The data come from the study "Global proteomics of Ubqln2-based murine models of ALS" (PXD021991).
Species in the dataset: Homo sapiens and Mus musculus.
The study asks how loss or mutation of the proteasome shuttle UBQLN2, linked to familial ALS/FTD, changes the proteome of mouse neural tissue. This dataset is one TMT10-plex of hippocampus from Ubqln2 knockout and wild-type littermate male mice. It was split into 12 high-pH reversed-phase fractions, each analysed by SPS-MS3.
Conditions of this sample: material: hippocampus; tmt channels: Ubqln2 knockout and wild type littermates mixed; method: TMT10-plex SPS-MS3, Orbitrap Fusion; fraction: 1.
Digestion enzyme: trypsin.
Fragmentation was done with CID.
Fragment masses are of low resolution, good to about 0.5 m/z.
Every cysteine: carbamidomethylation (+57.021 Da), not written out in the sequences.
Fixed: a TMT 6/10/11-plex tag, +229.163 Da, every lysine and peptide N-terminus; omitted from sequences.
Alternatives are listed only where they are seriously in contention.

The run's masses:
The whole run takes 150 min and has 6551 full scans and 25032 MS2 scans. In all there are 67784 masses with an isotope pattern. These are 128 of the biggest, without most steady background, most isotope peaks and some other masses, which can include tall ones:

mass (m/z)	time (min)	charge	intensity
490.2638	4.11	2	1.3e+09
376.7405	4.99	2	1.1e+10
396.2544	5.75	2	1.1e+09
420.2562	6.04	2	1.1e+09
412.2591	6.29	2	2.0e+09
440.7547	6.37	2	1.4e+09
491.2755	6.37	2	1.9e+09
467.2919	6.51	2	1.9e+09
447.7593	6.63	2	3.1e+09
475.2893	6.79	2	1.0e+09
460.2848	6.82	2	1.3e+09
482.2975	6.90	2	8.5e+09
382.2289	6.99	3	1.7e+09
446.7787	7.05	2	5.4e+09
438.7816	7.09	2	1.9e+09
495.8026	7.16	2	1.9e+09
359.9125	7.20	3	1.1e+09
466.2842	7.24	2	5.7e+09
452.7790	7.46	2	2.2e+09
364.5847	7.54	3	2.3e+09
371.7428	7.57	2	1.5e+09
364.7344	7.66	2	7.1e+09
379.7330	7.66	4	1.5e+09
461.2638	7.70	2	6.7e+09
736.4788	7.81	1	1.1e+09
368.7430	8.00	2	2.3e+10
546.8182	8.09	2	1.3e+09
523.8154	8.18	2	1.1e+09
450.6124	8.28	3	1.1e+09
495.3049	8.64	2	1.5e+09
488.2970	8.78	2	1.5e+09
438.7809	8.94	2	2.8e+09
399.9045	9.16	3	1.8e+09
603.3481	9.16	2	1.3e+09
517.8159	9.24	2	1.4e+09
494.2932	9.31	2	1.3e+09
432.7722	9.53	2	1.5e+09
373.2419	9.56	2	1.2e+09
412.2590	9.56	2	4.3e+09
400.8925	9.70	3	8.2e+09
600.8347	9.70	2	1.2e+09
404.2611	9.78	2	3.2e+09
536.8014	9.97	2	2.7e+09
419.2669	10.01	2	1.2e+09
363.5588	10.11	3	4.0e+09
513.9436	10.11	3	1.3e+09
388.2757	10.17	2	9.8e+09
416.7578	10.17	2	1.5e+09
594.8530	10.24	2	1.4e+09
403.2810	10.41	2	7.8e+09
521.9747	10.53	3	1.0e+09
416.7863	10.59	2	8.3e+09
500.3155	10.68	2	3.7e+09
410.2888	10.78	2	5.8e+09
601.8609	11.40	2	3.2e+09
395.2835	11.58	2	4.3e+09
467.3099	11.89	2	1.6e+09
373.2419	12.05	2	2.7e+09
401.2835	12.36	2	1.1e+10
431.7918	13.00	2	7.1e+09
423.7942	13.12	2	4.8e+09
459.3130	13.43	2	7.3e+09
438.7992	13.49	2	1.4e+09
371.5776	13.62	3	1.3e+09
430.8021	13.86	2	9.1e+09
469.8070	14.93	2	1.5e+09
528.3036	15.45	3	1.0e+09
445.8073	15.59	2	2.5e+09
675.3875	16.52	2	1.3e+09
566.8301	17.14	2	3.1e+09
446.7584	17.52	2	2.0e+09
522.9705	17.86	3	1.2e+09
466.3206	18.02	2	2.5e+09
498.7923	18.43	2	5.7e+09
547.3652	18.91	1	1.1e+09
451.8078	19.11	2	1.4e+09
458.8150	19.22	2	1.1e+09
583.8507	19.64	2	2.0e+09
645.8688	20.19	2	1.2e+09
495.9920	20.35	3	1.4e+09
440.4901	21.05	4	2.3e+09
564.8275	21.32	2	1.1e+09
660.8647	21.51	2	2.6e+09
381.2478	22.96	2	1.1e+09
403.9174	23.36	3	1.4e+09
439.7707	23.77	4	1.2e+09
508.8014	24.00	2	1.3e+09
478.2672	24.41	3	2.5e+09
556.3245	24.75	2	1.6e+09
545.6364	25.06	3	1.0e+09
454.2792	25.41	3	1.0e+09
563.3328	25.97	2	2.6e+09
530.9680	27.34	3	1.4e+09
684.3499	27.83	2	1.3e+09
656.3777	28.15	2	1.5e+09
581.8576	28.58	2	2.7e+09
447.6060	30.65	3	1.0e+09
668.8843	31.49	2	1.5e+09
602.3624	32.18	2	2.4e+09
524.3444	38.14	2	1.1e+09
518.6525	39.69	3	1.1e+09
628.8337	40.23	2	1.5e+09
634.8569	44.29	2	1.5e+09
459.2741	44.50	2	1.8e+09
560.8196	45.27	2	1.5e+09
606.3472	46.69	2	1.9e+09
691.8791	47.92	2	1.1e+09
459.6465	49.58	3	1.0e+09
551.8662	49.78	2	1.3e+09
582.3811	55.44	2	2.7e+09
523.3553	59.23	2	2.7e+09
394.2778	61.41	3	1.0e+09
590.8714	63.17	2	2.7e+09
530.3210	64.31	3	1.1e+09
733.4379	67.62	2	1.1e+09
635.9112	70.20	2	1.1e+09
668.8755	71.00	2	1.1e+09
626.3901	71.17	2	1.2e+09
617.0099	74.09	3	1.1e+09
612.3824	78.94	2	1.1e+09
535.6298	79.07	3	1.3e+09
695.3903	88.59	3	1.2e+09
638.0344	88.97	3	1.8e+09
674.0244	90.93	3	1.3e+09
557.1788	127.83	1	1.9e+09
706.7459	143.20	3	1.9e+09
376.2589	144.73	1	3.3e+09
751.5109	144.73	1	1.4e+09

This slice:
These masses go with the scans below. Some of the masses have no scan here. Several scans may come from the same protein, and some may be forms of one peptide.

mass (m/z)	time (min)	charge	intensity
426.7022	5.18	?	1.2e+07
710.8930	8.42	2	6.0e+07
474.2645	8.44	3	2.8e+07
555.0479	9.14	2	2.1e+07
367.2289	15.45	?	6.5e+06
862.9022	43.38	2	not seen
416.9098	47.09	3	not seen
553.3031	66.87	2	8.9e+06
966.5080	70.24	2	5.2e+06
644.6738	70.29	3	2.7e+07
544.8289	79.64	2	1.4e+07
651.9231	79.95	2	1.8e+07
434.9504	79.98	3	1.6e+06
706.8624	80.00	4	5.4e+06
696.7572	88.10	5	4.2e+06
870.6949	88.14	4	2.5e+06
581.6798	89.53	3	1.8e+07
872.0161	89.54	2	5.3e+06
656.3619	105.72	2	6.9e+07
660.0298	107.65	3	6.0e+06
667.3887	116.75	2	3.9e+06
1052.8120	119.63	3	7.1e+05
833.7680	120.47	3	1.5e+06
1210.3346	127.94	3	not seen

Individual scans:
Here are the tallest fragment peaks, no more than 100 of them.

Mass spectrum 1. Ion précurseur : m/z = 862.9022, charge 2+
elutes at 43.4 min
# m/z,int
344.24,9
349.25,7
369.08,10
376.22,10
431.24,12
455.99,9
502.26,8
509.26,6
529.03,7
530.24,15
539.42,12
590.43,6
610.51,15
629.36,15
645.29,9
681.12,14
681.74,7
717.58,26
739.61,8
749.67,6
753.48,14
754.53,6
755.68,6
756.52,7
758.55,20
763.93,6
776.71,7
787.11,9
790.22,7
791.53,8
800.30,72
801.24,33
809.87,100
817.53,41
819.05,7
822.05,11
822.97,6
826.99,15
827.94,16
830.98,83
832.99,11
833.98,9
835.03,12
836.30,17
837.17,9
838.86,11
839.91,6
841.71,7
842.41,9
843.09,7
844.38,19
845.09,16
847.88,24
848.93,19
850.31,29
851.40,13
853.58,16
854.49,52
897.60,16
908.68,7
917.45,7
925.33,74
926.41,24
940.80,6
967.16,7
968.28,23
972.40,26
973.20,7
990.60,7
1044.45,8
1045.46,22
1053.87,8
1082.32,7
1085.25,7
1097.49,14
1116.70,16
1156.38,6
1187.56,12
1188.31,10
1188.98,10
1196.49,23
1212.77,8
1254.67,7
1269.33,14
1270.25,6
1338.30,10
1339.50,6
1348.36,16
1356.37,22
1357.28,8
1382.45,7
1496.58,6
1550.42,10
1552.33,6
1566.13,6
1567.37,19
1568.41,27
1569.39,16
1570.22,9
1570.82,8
Interpretation: FCSEGDCAISPPR (almost certain)
Protein: PH and SEC7 domain-containing protein 1 (Psd, Q5DTT2)
Matched peaks:
b6+: 925.33
y7+: 800.30
y7+ M+1: 801.24
y9+: 972.40
b6+ M+1: 926.41
b10+: 1356.37
y12+: 1348.36
prec-H2O++: 853.58
b9+: 1269.33
y11+: 1188.31
y3+: 369.08
b10-H2O+: 1338.30
b12+: 1550.42
y4+: 455.99
b10+ M+1: 1357.28
a1+: 349.25
b7+: 1085.25
y9+ M+1: 973.20
a2+: 509.26
b8+: 1156.38
b9+ M+1: 1270.25

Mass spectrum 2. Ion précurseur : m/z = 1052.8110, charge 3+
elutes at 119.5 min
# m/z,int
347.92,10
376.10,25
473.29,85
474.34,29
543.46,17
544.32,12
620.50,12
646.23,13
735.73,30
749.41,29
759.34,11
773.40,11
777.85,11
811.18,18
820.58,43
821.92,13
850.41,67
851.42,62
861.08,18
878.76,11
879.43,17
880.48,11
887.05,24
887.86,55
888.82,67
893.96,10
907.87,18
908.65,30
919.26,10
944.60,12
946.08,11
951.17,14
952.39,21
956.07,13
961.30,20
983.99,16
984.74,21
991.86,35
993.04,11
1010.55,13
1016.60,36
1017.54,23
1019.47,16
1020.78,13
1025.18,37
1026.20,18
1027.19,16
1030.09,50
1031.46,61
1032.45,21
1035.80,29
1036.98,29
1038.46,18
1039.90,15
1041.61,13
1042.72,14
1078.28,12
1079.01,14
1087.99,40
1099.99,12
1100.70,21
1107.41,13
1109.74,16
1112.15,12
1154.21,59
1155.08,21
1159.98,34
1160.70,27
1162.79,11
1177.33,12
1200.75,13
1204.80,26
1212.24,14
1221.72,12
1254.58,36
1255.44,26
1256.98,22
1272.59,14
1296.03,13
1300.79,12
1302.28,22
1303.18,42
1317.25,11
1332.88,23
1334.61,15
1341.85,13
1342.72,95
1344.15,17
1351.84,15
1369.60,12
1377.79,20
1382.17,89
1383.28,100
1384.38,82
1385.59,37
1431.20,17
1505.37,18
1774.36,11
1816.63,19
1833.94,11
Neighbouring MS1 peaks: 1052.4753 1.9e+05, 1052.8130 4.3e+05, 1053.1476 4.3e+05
Interpretation: DFGWDPCFQPDGYEQTYAEM[Oxidation]PK with an M+1 precursor (about even); alternatively DFGWDPCFQPDGYEQ[Deamidated]TYAEM[Oxidation]PK (less likely); alternatively DFGWDPCFQ[Deamidated]PDGYEQTYAEM[Oxidation]PK (less likely)
Protein: Inosine triphosphate pyrophosphatase (Itpa, Q9D892), if the peptide is right
Matched peaks (top candidate):
y2+: 473.29
b5+: 850.41
y13++: 887.86
y5+: 820.58
y15++: 1025.18
b8+: 1254.58
y2+ M+1: 474.34
y4+: 749.41
b8+ M+1: 1255.44
y20++: 1332.88
b13++: 907.87
y9+ or b20++: 1341.85
b7+: 1107.41
y3+: 620.50

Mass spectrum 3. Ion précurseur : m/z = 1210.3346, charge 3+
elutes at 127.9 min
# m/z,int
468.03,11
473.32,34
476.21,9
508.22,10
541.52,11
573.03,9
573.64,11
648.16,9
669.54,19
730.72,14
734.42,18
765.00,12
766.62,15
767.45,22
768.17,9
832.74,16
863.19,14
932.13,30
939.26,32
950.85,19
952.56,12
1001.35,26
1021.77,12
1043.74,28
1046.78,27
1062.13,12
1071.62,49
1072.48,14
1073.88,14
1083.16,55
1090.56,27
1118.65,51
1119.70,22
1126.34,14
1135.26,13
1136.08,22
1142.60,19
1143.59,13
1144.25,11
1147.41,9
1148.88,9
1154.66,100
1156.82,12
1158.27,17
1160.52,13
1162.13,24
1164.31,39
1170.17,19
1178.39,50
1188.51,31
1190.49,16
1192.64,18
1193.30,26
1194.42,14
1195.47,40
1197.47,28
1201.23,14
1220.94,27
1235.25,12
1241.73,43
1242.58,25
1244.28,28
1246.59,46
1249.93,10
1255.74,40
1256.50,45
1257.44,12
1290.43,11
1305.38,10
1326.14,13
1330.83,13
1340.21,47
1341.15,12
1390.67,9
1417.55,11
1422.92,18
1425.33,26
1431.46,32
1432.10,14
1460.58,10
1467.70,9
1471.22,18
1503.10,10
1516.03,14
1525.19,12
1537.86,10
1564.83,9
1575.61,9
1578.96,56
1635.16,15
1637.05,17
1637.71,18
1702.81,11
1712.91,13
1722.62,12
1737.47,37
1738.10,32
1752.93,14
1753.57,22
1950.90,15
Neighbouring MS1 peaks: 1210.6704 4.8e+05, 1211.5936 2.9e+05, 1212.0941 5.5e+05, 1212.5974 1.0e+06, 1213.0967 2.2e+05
Interpretation: EEELTLVVVPR[Deamidated]PEGVGTESSTAPAPSPPVPK (more likely than not)
Protein: Capping protein inhibiting regulator of actin like (Cracdl, E9Q3M9), if the peptide is right
Matched peaks:
b29++: 1578.96
b18++: 1083.16
y9+: 1118.65
b24++: 1340.21
b22++: 1256.50
b9+: 1241.73
y2+: 473.32
b15++: 939.26
b7+: 1043.74
y23++: 1244.28
b21++: 1220.94
b9+ M+1: 1242.58
y9+ M+1: 1119.70
b8+: 1142.60
y4+: 669.54
b20++: 1170.17
y5+: 766.62
b26++: 1432.10
b8+ M+1: 1143.59
y8+: 1021.77

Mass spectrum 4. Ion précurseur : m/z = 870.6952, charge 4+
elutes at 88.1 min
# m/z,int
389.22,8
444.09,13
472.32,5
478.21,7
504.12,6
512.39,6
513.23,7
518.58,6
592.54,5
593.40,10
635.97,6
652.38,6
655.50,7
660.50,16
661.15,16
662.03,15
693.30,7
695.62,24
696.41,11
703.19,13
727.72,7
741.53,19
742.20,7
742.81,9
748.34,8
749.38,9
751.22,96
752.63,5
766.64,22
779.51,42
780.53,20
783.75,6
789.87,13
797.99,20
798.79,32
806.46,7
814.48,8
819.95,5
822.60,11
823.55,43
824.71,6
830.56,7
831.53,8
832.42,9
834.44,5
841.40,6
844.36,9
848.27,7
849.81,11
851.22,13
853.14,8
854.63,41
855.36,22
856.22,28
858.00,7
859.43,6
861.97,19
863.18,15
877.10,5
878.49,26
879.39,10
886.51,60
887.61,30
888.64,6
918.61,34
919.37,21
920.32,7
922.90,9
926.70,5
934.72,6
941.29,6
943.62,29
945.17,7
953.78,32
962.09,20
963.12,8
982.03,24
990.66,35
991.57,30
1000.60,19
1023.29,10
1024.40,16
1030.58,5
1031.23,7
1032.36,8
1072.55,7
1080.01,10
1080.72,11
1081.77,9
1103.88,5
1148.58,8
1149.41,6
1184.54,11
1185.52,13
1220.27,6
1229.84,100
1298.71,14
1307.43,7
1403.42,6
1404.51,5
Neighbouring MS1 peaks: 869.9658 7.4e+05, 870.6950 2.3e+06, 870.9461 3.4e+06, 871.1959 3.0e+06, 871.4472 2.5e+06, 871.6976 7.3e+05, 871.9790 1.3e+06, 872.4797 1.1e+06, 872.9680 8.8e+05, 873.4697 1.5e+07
Interpretation: RGEIEELQHCLLQSGPPPADHPEAAETLR (almost certain)
Protein: CAP-Gly domain-containing linker protein 2 (Clip2, Q9Z0H8)
Matched peaks:
y14++: 751.22
y8+: 886.51
y15++: 779.51
b12++: 854.63
b15++: 990.66
b13++: 918.61
y8+ M+1: 887.61
y18++ or b6+: 943.62
b11++: 797.99
b14++: 962.09
b10++: 741.53
y6+: 660.50
b8+: 1184.54
y20++: 1080.01
y9+: 1023.29
y3+: 389.22
b5+: 814.48
y21++: 1148.58
b6++: 472.32

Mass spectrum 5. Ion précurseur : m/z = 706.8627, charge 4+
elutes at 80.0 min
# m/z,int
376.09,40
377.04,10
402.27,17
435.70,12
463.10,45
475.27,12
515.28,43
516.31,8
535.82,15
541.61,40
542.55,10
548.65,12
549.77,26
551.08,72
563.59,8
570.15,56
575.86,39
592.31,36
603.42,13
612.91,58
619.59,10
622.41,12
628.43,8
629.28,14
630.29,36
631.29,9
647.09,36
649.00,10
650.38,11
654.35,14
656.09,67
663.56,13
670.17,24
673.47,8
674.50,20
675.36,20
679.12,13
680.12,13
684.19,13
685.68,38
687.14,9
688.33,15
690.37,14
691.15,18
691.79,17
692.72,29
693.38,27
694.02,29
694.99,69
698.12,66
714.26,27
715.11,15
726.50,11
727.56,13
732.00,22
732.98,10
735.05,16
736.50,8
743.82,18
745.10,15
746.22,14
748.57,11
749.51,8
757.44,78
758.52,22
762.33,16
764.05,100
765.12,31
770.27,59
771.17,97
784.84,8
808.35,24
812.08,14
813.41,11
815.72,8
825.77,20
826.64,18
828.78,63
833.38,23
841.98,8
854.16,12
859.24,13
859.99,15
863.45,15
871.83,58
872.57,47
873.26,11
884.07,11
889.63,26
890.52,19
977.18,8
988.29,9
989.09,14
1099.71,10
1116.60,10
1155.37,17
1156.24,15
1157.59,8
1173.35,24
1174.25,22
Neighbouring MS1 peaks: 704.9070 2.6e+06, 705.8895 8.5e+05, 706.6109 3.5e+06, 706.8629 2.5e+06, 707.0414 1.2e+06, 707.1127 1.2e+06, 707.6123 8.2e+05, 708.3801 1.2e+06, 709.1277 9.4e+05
Interpretation: no reliable match

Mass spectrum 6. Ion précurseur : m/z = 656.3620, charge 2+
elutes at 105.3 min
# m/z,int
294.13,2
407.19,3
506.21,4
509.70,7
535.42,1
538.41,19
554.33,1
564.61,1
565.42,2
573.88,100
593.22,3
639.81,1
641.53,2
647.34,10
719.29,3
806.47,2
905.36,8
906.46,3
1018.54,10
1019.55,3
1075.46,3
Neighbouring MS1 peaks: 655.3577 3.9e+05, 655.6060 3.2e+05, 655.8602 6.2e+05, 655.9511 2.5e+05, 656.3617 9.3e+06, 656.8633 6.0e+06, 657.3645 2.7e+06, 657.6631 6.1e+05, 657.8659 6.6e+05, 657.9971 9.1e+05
Interpretation: none found

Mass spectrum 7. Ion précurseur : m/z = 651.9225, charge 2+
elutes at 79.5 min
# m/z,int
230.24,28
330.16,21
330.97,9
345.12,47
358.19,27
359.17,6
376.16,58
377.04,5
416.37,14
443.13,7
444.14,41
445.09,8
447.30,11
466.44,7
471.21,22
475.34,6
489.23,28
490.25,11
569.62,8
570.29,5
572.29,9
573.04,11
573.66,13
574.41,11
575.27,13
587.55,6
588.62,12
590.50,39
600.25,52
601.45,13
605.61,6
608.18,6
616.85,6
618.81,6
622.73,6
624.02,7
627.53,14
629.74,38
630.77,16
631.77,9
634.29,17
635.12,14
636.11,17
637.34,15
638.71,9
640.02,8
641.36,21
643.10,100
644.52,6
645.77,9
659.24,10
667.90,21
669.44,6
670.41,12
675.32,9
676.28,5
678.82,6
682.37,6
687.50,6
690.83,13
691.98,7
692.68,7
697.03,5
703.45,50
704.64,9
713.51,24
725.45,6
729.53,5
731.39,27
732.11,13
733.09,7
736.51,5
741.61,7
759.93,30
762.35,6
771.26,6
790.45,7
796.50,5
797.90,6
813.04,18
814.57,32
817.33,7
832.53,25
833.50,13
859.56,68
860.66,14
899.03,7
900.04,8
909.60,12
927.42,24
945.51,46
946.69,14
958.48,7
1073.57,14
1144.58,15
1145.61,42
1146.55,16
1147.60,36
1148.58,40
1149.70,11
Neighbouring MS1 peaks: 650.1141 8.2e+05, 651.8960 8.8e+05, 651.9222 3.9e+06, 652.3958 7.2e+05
Interpretation: QLELTLK (almost certain)
Protein: Arfaptin-1 (Arfip1, G5E8V9)
Matched peaks:
prec-H2O++: 643.10
y1+: 376.16
b3+: 600.25
y4+: 703.45
y6+: 945.51
y3+: 590.50
b5+: 814.57
y2+: 489.23
b1+: 358.19
y5+: 832.53
b4+: 713.51
b6+: 927.42
b2+: 471.21
a1+: 330.16
y6+ M+1: 946.69
y5+ M+1: 833.50
b6-H2O+: 909.60
y2+ M+1: 490.25
a3+ or y3-H2O+: 572.29
y4+ M+1: 704.64
a2+: 443.13
b5-H2O+: 796.50
y1+ M+1: 377.04

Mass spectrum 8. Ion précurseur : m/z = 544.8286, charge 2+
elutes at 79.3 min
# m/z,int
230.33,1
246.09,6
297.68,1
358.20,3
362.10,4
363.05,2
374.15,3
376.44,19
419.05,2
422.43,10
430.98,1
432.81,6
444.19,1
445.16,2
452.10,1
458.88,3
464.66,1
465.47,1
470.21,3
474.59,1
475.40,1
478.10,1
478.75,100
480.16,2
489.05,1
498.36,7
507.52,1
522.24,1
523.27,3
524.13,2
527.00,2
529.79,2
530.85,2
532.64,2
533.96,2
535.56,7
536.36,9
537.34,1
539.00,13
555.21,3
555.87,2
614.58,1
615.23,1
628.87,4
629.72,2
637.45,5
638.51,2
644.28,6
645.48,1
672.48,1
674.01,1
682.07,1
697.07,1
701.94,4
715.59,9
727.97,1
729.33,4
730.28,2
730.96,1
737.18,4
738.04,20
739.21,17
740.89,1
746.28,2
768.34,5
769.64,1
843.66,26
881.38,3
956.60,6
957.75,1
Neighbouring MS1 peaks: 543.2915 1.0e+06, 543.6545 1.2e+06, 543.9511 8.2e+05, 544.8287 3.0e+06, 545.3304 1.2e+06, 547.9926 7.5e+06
Interpretation: no confident match

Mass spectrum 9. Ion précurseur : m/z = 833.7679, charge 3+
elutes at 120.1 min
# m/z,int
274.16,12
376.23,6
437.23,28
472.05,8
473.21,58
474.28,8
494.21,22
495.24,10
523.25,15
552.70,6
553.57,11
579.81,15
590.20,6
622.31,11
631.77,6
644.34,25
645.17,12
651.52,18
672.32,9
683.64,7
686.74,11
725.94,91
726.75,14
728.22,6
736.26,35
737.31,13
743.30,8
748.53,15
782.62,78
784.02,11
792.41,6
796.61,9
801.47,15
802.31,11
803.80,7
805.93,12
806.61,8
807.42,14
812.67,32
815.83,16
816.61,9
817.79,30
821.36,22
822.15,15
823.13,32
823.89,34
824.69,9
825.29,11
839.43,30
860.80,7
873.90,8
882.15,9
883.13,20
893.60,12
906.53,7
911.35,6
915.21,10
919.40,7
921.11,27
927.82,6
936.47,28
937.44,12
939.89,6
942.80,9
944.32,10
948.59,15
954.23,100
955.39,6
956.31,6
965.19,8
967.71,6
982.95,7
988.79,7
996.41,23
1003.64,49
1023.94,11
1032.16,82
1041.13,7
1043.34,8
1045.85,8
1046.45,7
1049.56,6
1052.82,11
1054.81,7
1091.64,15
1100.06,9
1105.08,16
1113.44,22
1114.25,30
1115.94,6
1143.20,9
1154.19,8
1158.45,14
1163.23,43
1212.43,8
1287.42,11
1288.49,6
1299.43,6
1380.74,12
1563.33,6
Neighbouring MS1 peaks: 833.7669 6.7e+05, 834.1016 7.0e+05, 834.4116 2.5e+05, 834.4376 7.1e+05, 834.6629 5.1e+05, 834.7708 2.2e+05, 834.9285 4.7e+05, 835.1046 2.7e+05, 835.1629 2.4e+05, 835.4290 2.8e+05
Interpretation: AVMNSQQGIEYILSNQGYVR (almost certain)
Protein: Inverted formin-2 (Inf2, Q0GNC1)
Matched peaks:
b11++: 725.94
b17++: 1032.16
b12++: 782.62
b16++: 1003.64
b19++: 1163.23
y6+: 736.26
y7+: 823.13
b13++: 839.43
y3+: 437.23
y8+: 936.47
b10++: 644.34
b18++: 1113.44
y4+: 494.21
b9+: 1158.45
y6+ M+1: 737.31
y2+: 274.16
y8+ M+1: 937.44
y5+: 622.31
y4+ M+1: 495.24
y19++: 1100.06
b19-H2O++: 1154.19
y10+: 1212.43
y9+: 1049.56
y16++: 927.82

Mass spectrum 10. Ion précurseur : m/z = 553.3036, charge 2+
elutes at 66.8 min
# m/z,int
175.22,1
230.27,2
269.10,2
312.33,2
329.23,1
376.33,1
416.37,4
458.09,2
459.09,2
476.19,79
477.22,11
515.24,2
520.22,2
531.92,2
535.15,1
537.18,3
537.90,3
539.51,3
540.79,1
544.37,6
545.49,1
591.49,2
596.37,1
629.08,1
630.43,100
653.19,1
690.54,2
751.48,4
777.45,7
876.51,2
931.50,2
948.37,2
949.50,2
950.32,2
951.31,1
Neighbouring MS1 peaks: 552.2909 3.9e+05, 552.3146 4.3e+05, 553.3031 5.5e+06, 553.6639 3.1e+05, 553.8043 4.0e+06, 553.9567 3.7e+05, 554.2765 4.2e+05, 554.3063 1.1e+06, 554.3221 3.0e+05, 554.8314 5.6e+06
Interpretation: WVDFPGR (almost certain)
Protein: Mitochondrial import inner membrane translocase subunit Tim29 (Timm29, Q8BGX2)
Matched peaks:
b3+: 630.43
y4+: 476.19
y4+ M+1: 477.22
b4+: 777.45
prec-H2O++: 544.37
b1+: 416.37
y6+: 690.54
b2+: 515.24

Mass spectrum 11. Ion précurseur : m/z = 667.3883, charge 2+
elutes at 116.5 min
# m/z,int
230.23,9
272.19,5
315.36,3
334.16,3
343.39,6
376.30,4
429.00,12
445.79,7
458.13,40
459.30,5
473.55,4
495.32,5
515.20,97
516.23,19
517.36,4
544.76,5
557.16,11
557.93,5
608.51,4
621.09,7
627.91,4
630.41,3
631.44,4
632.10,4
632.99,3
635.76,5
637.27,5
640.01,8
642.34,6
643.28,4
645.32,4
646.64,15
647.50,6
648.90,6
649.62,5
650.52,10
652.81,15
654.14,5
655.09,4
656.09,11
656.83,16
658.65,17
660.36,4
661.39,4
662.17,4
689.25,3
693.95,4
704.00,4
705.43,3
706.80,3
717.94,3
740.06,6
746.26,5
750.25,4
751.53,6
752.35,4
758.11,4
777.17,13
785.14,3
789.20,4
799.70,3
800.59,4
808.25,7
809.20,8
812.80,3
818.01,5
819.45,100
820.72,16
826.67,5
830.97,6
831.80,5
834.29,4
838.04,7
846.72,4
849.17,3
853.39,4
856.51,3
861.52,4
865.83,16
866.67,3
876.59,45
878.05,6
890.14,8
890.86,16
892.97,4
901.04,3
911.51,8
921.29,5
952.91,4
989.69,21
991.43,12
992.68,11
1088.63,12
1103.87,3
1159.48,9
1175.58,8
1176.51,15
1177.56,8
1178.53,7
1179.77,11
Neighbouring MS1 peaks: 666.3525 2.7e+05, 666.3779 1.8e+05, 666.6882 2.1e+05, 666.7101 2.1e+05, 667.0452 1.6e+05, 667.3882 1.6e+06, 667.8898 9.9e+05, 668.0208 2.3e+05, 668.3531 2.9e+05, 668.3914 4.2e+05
Interpretation: LDVFDAVVAR (almost certain)
Protein: High affinity choline transporter 1 (Slc5a7, Q8BGY9)
Matched peaks:
b5+: 819.45
y5+: 515.20
y8+: 876.59
b2+: 458.13
b7+: 989.69
y5+ M+1: 516.23
prec-H2O++: 658.65
y7+: 777.17
y9+: 991.43
b8+: 1088.63
b3+: 557.16
b9+: 1159.48
b2+ M+1: 459.30
y6+: 630.41

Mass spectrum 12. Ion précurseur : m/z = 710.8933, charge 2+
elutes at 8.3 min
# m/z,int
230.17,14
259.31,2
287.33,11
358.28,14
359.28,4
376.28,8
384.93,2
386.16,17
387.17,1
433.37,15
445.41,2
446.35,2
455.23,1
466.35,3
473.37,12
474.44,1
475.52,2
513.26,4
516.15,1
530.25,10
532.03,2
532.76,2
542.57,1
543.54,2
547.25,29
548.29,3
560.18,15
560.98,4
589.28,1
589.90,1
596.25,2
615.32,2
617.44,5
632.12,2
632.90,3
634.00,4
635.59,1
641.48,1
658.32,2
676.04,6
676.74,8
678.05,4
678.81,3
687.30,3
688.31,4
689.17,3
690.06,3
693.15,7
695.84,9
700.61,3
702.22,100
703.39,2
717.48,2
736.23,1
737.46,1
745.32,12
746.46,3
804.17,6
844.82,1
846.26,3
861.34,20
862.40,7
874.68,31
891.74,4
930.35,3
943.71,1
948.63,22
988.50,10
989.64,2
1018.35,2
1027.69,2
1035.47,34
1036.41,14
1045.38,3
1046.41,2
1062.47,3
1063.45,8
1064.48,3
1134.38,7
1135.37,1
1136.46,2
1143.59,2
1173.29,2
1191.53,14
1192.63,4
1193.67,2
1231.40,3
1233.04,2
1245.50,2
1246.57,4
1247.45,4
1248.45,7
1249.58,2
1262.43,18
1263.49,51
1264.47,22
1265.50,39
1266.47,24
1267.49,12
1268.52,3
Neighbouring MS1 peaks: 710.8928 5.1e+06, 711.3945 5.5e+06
Interpretation: GVSSGQENGK (almost certain)
Protein: Cell adhesion molecule 4 (Cadm4, Q8R464)
Matched peaks:
prec-H2O++: 702.22
y8+: 1035.47
b7+: 874.68
y3+: 547.25
y7+: 948.63
y6+: 861.34
b2+: 386.16
b4+: 560.18
y2+: 433.37
a2+ or y1-H2O+: 358.28
y8+ M+1: 1036.41
b3+: 473.37
b6+: 745.32
b1+: 287.33
b8+: 988.50
y3-NH3+: 530.25
y1+: 376.28
y6+ M+1: 862.40
b5+: 617.44
y3+ M+1: 548.29
b9+: 1045.38
b6+ M+1: 746.46
y7-H2O+: 930.35
a3+: 445.41
b8+ M+1: 989.64
b9+ M+1: 1046.41
b2+ M+1: 387.17
b3+ M+1: 474.44

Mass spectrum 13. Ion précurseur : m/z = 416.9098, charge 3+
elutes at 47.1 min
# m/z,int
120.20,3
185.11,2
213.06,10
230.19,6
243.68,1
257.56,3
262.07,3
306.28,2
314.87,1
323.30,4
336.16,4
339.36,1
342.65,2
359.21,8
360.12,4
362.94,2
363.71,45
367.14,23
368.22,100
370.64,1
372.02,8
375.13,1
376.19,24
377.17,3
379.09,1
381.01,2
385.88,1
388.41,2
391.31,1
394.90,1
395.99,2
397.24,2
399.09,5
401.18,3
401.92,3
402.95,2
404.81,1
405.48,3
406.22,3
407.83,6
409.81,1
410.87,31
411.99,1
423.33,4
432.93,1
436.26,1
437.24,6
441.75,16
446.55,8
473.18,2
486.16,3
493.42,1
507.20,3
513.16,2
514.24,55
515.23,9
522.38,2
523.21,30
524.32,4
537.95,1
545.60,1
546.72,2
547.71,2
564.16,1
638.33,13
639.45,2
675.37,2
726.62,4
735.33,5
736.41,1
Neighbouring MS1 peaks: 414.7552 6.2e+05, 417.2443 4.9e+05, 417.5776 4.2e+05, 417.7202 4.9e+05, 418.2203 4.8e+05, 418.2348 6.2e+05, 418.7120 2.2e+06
Interpretation: unassigned

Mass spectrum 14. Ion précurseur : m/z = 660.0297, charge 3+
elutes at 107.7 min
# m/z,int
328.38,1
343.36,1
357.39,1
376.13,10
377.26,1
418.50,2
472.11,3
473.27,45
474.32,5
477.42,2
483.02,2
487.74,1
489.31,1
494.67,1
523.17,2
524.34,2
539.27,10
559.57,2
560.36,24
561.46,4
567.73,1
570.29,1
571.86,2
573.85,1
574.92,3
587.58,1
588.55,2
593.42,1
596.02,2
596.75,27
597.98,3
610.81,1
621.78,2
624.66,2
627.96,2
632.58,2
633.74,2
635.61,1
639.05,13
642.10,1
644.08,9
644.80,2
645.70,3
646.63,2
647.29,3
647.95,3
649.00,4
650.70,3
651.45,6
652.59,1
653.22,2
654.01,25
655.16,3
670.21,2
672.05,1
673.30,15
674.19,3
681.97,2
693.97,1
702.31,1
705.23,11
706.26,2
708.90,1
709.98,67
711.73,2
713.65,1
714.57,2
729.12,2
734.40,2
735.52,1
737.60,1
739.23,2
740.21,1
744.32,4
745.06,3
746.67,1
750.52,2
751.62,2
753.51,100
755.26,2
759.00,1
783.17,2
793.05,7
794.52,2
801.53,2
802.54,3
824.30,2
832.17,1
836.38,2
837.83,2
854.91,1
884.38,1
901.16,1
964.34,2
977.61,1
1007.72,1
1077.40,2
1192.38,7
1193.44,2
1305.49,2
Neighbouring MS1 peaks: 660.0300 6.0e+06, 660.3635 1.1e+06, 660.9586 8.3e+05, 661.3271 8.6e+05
Interpretation: M[Oxidation]LGCEAGLDILSPK (almost certain)
Protein: Unc-13 homolog B (Unc13b, A0A140LHX5)
Matched peaks:
b12++: 753.51
b11++: 709.98
y2+: 473.27
b9++: 596.75
prec-H2O+++: 654.01
y3+: 560.36
y4+: 673.30
b8++: 539.27
y1+: 376.13
b10-H2O++: 644.08
b9+: 1192.38
y2+ M+1: 474.32
y3+ M+1: 561.46
y4+ M+1: 674.19
b2-H2O+: 472.11
b5+: 836.38
y13++: 801.53
b10++: 653.22
b9+ M+1: 1193.44
y1+ M+1: 377.26

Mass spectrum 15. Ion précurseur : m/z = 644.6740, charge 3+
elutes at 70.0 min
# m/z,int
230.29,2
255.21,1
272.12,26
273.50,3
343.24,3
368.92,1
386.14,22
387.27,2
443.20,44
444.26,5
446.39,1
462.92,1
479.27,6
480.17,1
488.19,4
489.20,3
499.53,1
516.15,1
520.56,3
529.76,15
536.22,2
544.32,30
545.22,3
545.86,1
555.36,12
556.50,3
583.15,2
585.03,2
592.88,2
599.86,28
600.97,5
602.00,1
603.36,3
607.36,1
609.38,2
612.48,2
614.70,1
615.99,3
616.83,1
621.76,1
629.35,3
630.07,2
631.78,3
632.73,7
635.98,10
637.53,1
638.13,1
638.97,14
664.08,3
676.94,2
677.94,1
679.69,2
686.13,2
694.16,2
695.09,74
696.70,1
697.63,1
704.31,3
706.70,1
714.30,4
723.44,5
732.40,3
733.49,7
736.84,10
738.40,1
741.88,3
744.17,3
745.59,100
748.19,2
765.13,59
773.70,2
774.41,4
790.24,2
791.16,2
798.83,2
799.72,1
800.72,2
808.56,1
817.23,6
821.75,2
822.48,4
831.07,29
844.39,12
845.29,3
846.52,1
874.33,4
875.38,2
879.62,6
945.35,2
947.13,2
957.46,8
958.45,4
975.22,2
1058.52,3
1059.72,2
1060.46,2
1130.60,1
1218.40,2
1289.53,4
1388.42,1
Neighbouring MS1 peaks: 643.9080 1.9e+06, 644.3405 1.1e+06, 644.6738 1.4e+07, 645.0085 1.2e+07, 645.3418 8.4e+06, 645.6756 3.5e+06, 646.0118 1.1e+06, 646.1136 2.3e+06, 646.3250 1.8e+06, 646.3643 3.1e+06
Interpretation: EGDTLVLTCAVTGNPR (almost certain)
Protein: Cell adhesion molecule 4 (Cadm4, Q8R464)
Matched peaks:
b12++: 745.59
b11++: 695.09
b13-H2O++: 765.13
y4+: 443.20
y5+: 544.32
b14++: 831.07
y2+: 272.12
y3+: 386.14
b8++: 529.76
prec-H2O+++: 638.97
b6+: 844.39
b12-H2O++ or b12-NH3++: 736.84
b7+: 957.46
b15++: 879.62
y4+ M+1: 444.26
y7+: 714.30
y8+: 874.33
b7+ M+1: 958.45
b10+: 1289.53
y9++: 488.19
y5+ M+1: 545.22
b6+ M+1: 845.29
b8+: 1058.52
y3+ M+1: 387.27
y8+ M+1: 875.38

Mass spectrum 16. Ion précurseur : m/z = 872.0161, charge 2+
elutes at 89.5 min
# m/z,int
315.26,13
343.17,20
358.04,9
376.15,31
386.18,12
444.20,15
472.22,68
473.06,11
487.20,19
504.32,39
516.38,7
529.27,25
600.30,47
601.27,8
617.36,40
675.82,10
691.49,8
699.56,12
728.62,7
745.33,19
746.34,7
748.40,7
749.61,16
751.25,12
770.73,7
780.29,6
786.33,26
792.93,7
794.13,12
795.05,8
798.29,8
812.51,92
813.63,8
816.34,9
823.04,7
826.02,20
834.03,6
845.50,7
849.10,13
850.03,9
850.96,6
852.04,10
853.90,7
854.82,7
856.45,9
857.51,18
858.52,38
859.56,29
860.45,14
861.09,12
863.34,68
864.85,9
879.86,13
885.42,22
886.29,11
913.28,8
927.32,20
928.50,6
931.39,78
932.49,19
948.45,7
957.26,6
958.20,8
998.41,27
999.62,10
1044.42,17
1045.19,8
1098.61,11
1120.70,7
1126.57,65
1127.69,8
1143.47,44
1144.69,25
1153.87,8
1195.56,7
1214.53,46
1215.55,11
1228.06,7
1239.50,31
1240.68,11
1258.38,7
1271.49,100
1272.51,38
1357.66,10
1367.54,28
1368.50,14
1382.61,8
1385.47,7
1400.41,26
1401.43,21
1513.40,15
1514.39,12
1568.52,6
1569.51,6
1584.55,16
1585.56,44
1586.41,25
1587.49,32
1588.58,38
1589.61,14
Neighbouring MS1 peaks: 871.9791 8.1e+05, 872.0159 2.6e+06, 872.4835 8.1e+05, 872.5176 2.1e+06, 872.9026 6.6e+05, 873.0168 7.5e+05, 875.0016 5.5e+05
Interpretation: LEGPCVLQIQK (almost certain)
Protein: Tudor domain-containing protein 3 (Tdrd3, Q91W18)
Matched peaks:
y9+: 1271.49
prec-H2O++: 863.34
b2+: 472.22
b8+: 1126.57
y8+: 1214.53
y3+: 617.36
y2+: 504.32
y5+: 858.52
y9+ M+1: 1272.51
y1+: 376.15
b9+: 1239.50
b10+: 1367.54
b7+: 998.41
b5+: 786.33
y10+: 1400.41
b3+: 529.27
b6+: 885.42
y10+ M+1: 1401.43
b1+: 343.17
y2-NH3+: 487.20
y4+: 745.33
a2+: 444.20
b10+ M+1: 1368.50
a1+: 315.26
y8+ M+1: 1215.55
b2+ M+1: 473.06
b9+ M+1: 1240.68
b6+ M+1: 886.29
y1-H2O+: 358.04
b8+ M+1: 1127.69
y10-H2O+: 1382.61
y4+ M+1: 746.34

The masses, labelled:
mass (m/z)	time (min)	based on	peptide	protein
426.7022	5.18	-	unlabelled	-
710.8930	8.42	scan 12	GVSSGQENGK	Cadm4
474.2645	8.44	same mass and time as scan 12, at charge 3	GVSSGQENGK	Cadm4
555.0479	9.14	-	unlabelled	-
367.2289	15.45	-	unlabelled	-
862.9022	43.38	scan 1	FCSEGDCAISPPR	Psd
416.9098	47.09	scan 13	unlabelled	-
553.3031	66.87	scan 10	WVDFPGR	Timm29
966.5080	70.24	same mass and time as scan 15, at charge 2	EGDTLVLTCAVTGNPR	Cadm4
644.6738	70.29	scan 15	EGDTLVLTCAVTGNPR	Cadm4
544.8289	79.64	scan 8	unlabelled	-
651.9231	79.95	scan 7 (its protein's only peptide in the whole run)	QLELTLK	Arfip1 (rests on one peptide)
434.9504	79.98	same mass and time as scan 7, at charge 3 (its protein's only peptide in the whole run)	QLELTLK	Arfip1 (rests on one peptide)
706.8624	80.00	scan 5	unlabelled	-
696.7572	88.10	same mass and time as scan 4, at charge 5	RGEIEELQHCLLQSGPPPADHPEAAETLR	Clip2
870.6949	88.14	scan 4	RGEIEELQHCLLQSGPPPADHPEAAETLR	Clip2
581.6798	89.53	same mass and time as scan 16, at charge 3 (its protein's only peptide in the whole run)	LEGPCVLQIQK	Tdrd3 (rests on one peptide)
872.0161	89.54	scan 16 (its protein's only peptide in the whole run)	LEGPCVLQIQK	Tdrd3 (rests on one peptide)
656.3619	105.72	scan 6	unlabelled	-
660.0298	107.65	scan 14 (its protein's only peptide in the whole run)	M[Oxidation]LGCEAGLDILSPK	Unc13b (rests on one peptide)
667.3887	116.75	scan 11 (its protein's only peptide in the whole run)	LDVFDAVVAR	Slc5a7 (rests on one peptide)
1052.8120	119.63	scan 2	DFGWDPCFQPDGYEQTYAEM[Oxidation]PK with an M+1 precursor (only a guess)	Itpa, if the peptide is right
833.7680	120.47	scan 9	AVMNSQQGIEYILSNQGYVR	Inf2
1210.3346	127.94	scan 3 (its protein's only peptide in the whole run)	EEELTLVVVPR[Deamidated]PEGVGTESSTAPAPSPPVPK (uncertain)	Cracdl, if the peptide is right (rests on one peptide)

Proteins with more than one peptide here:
- Scans 12 and 15: 2 peptides of Cell adhesion molecule 4 (Cadm4, Q8R464). These scans cover residues 167-176 and 237-252 of its 388 residues.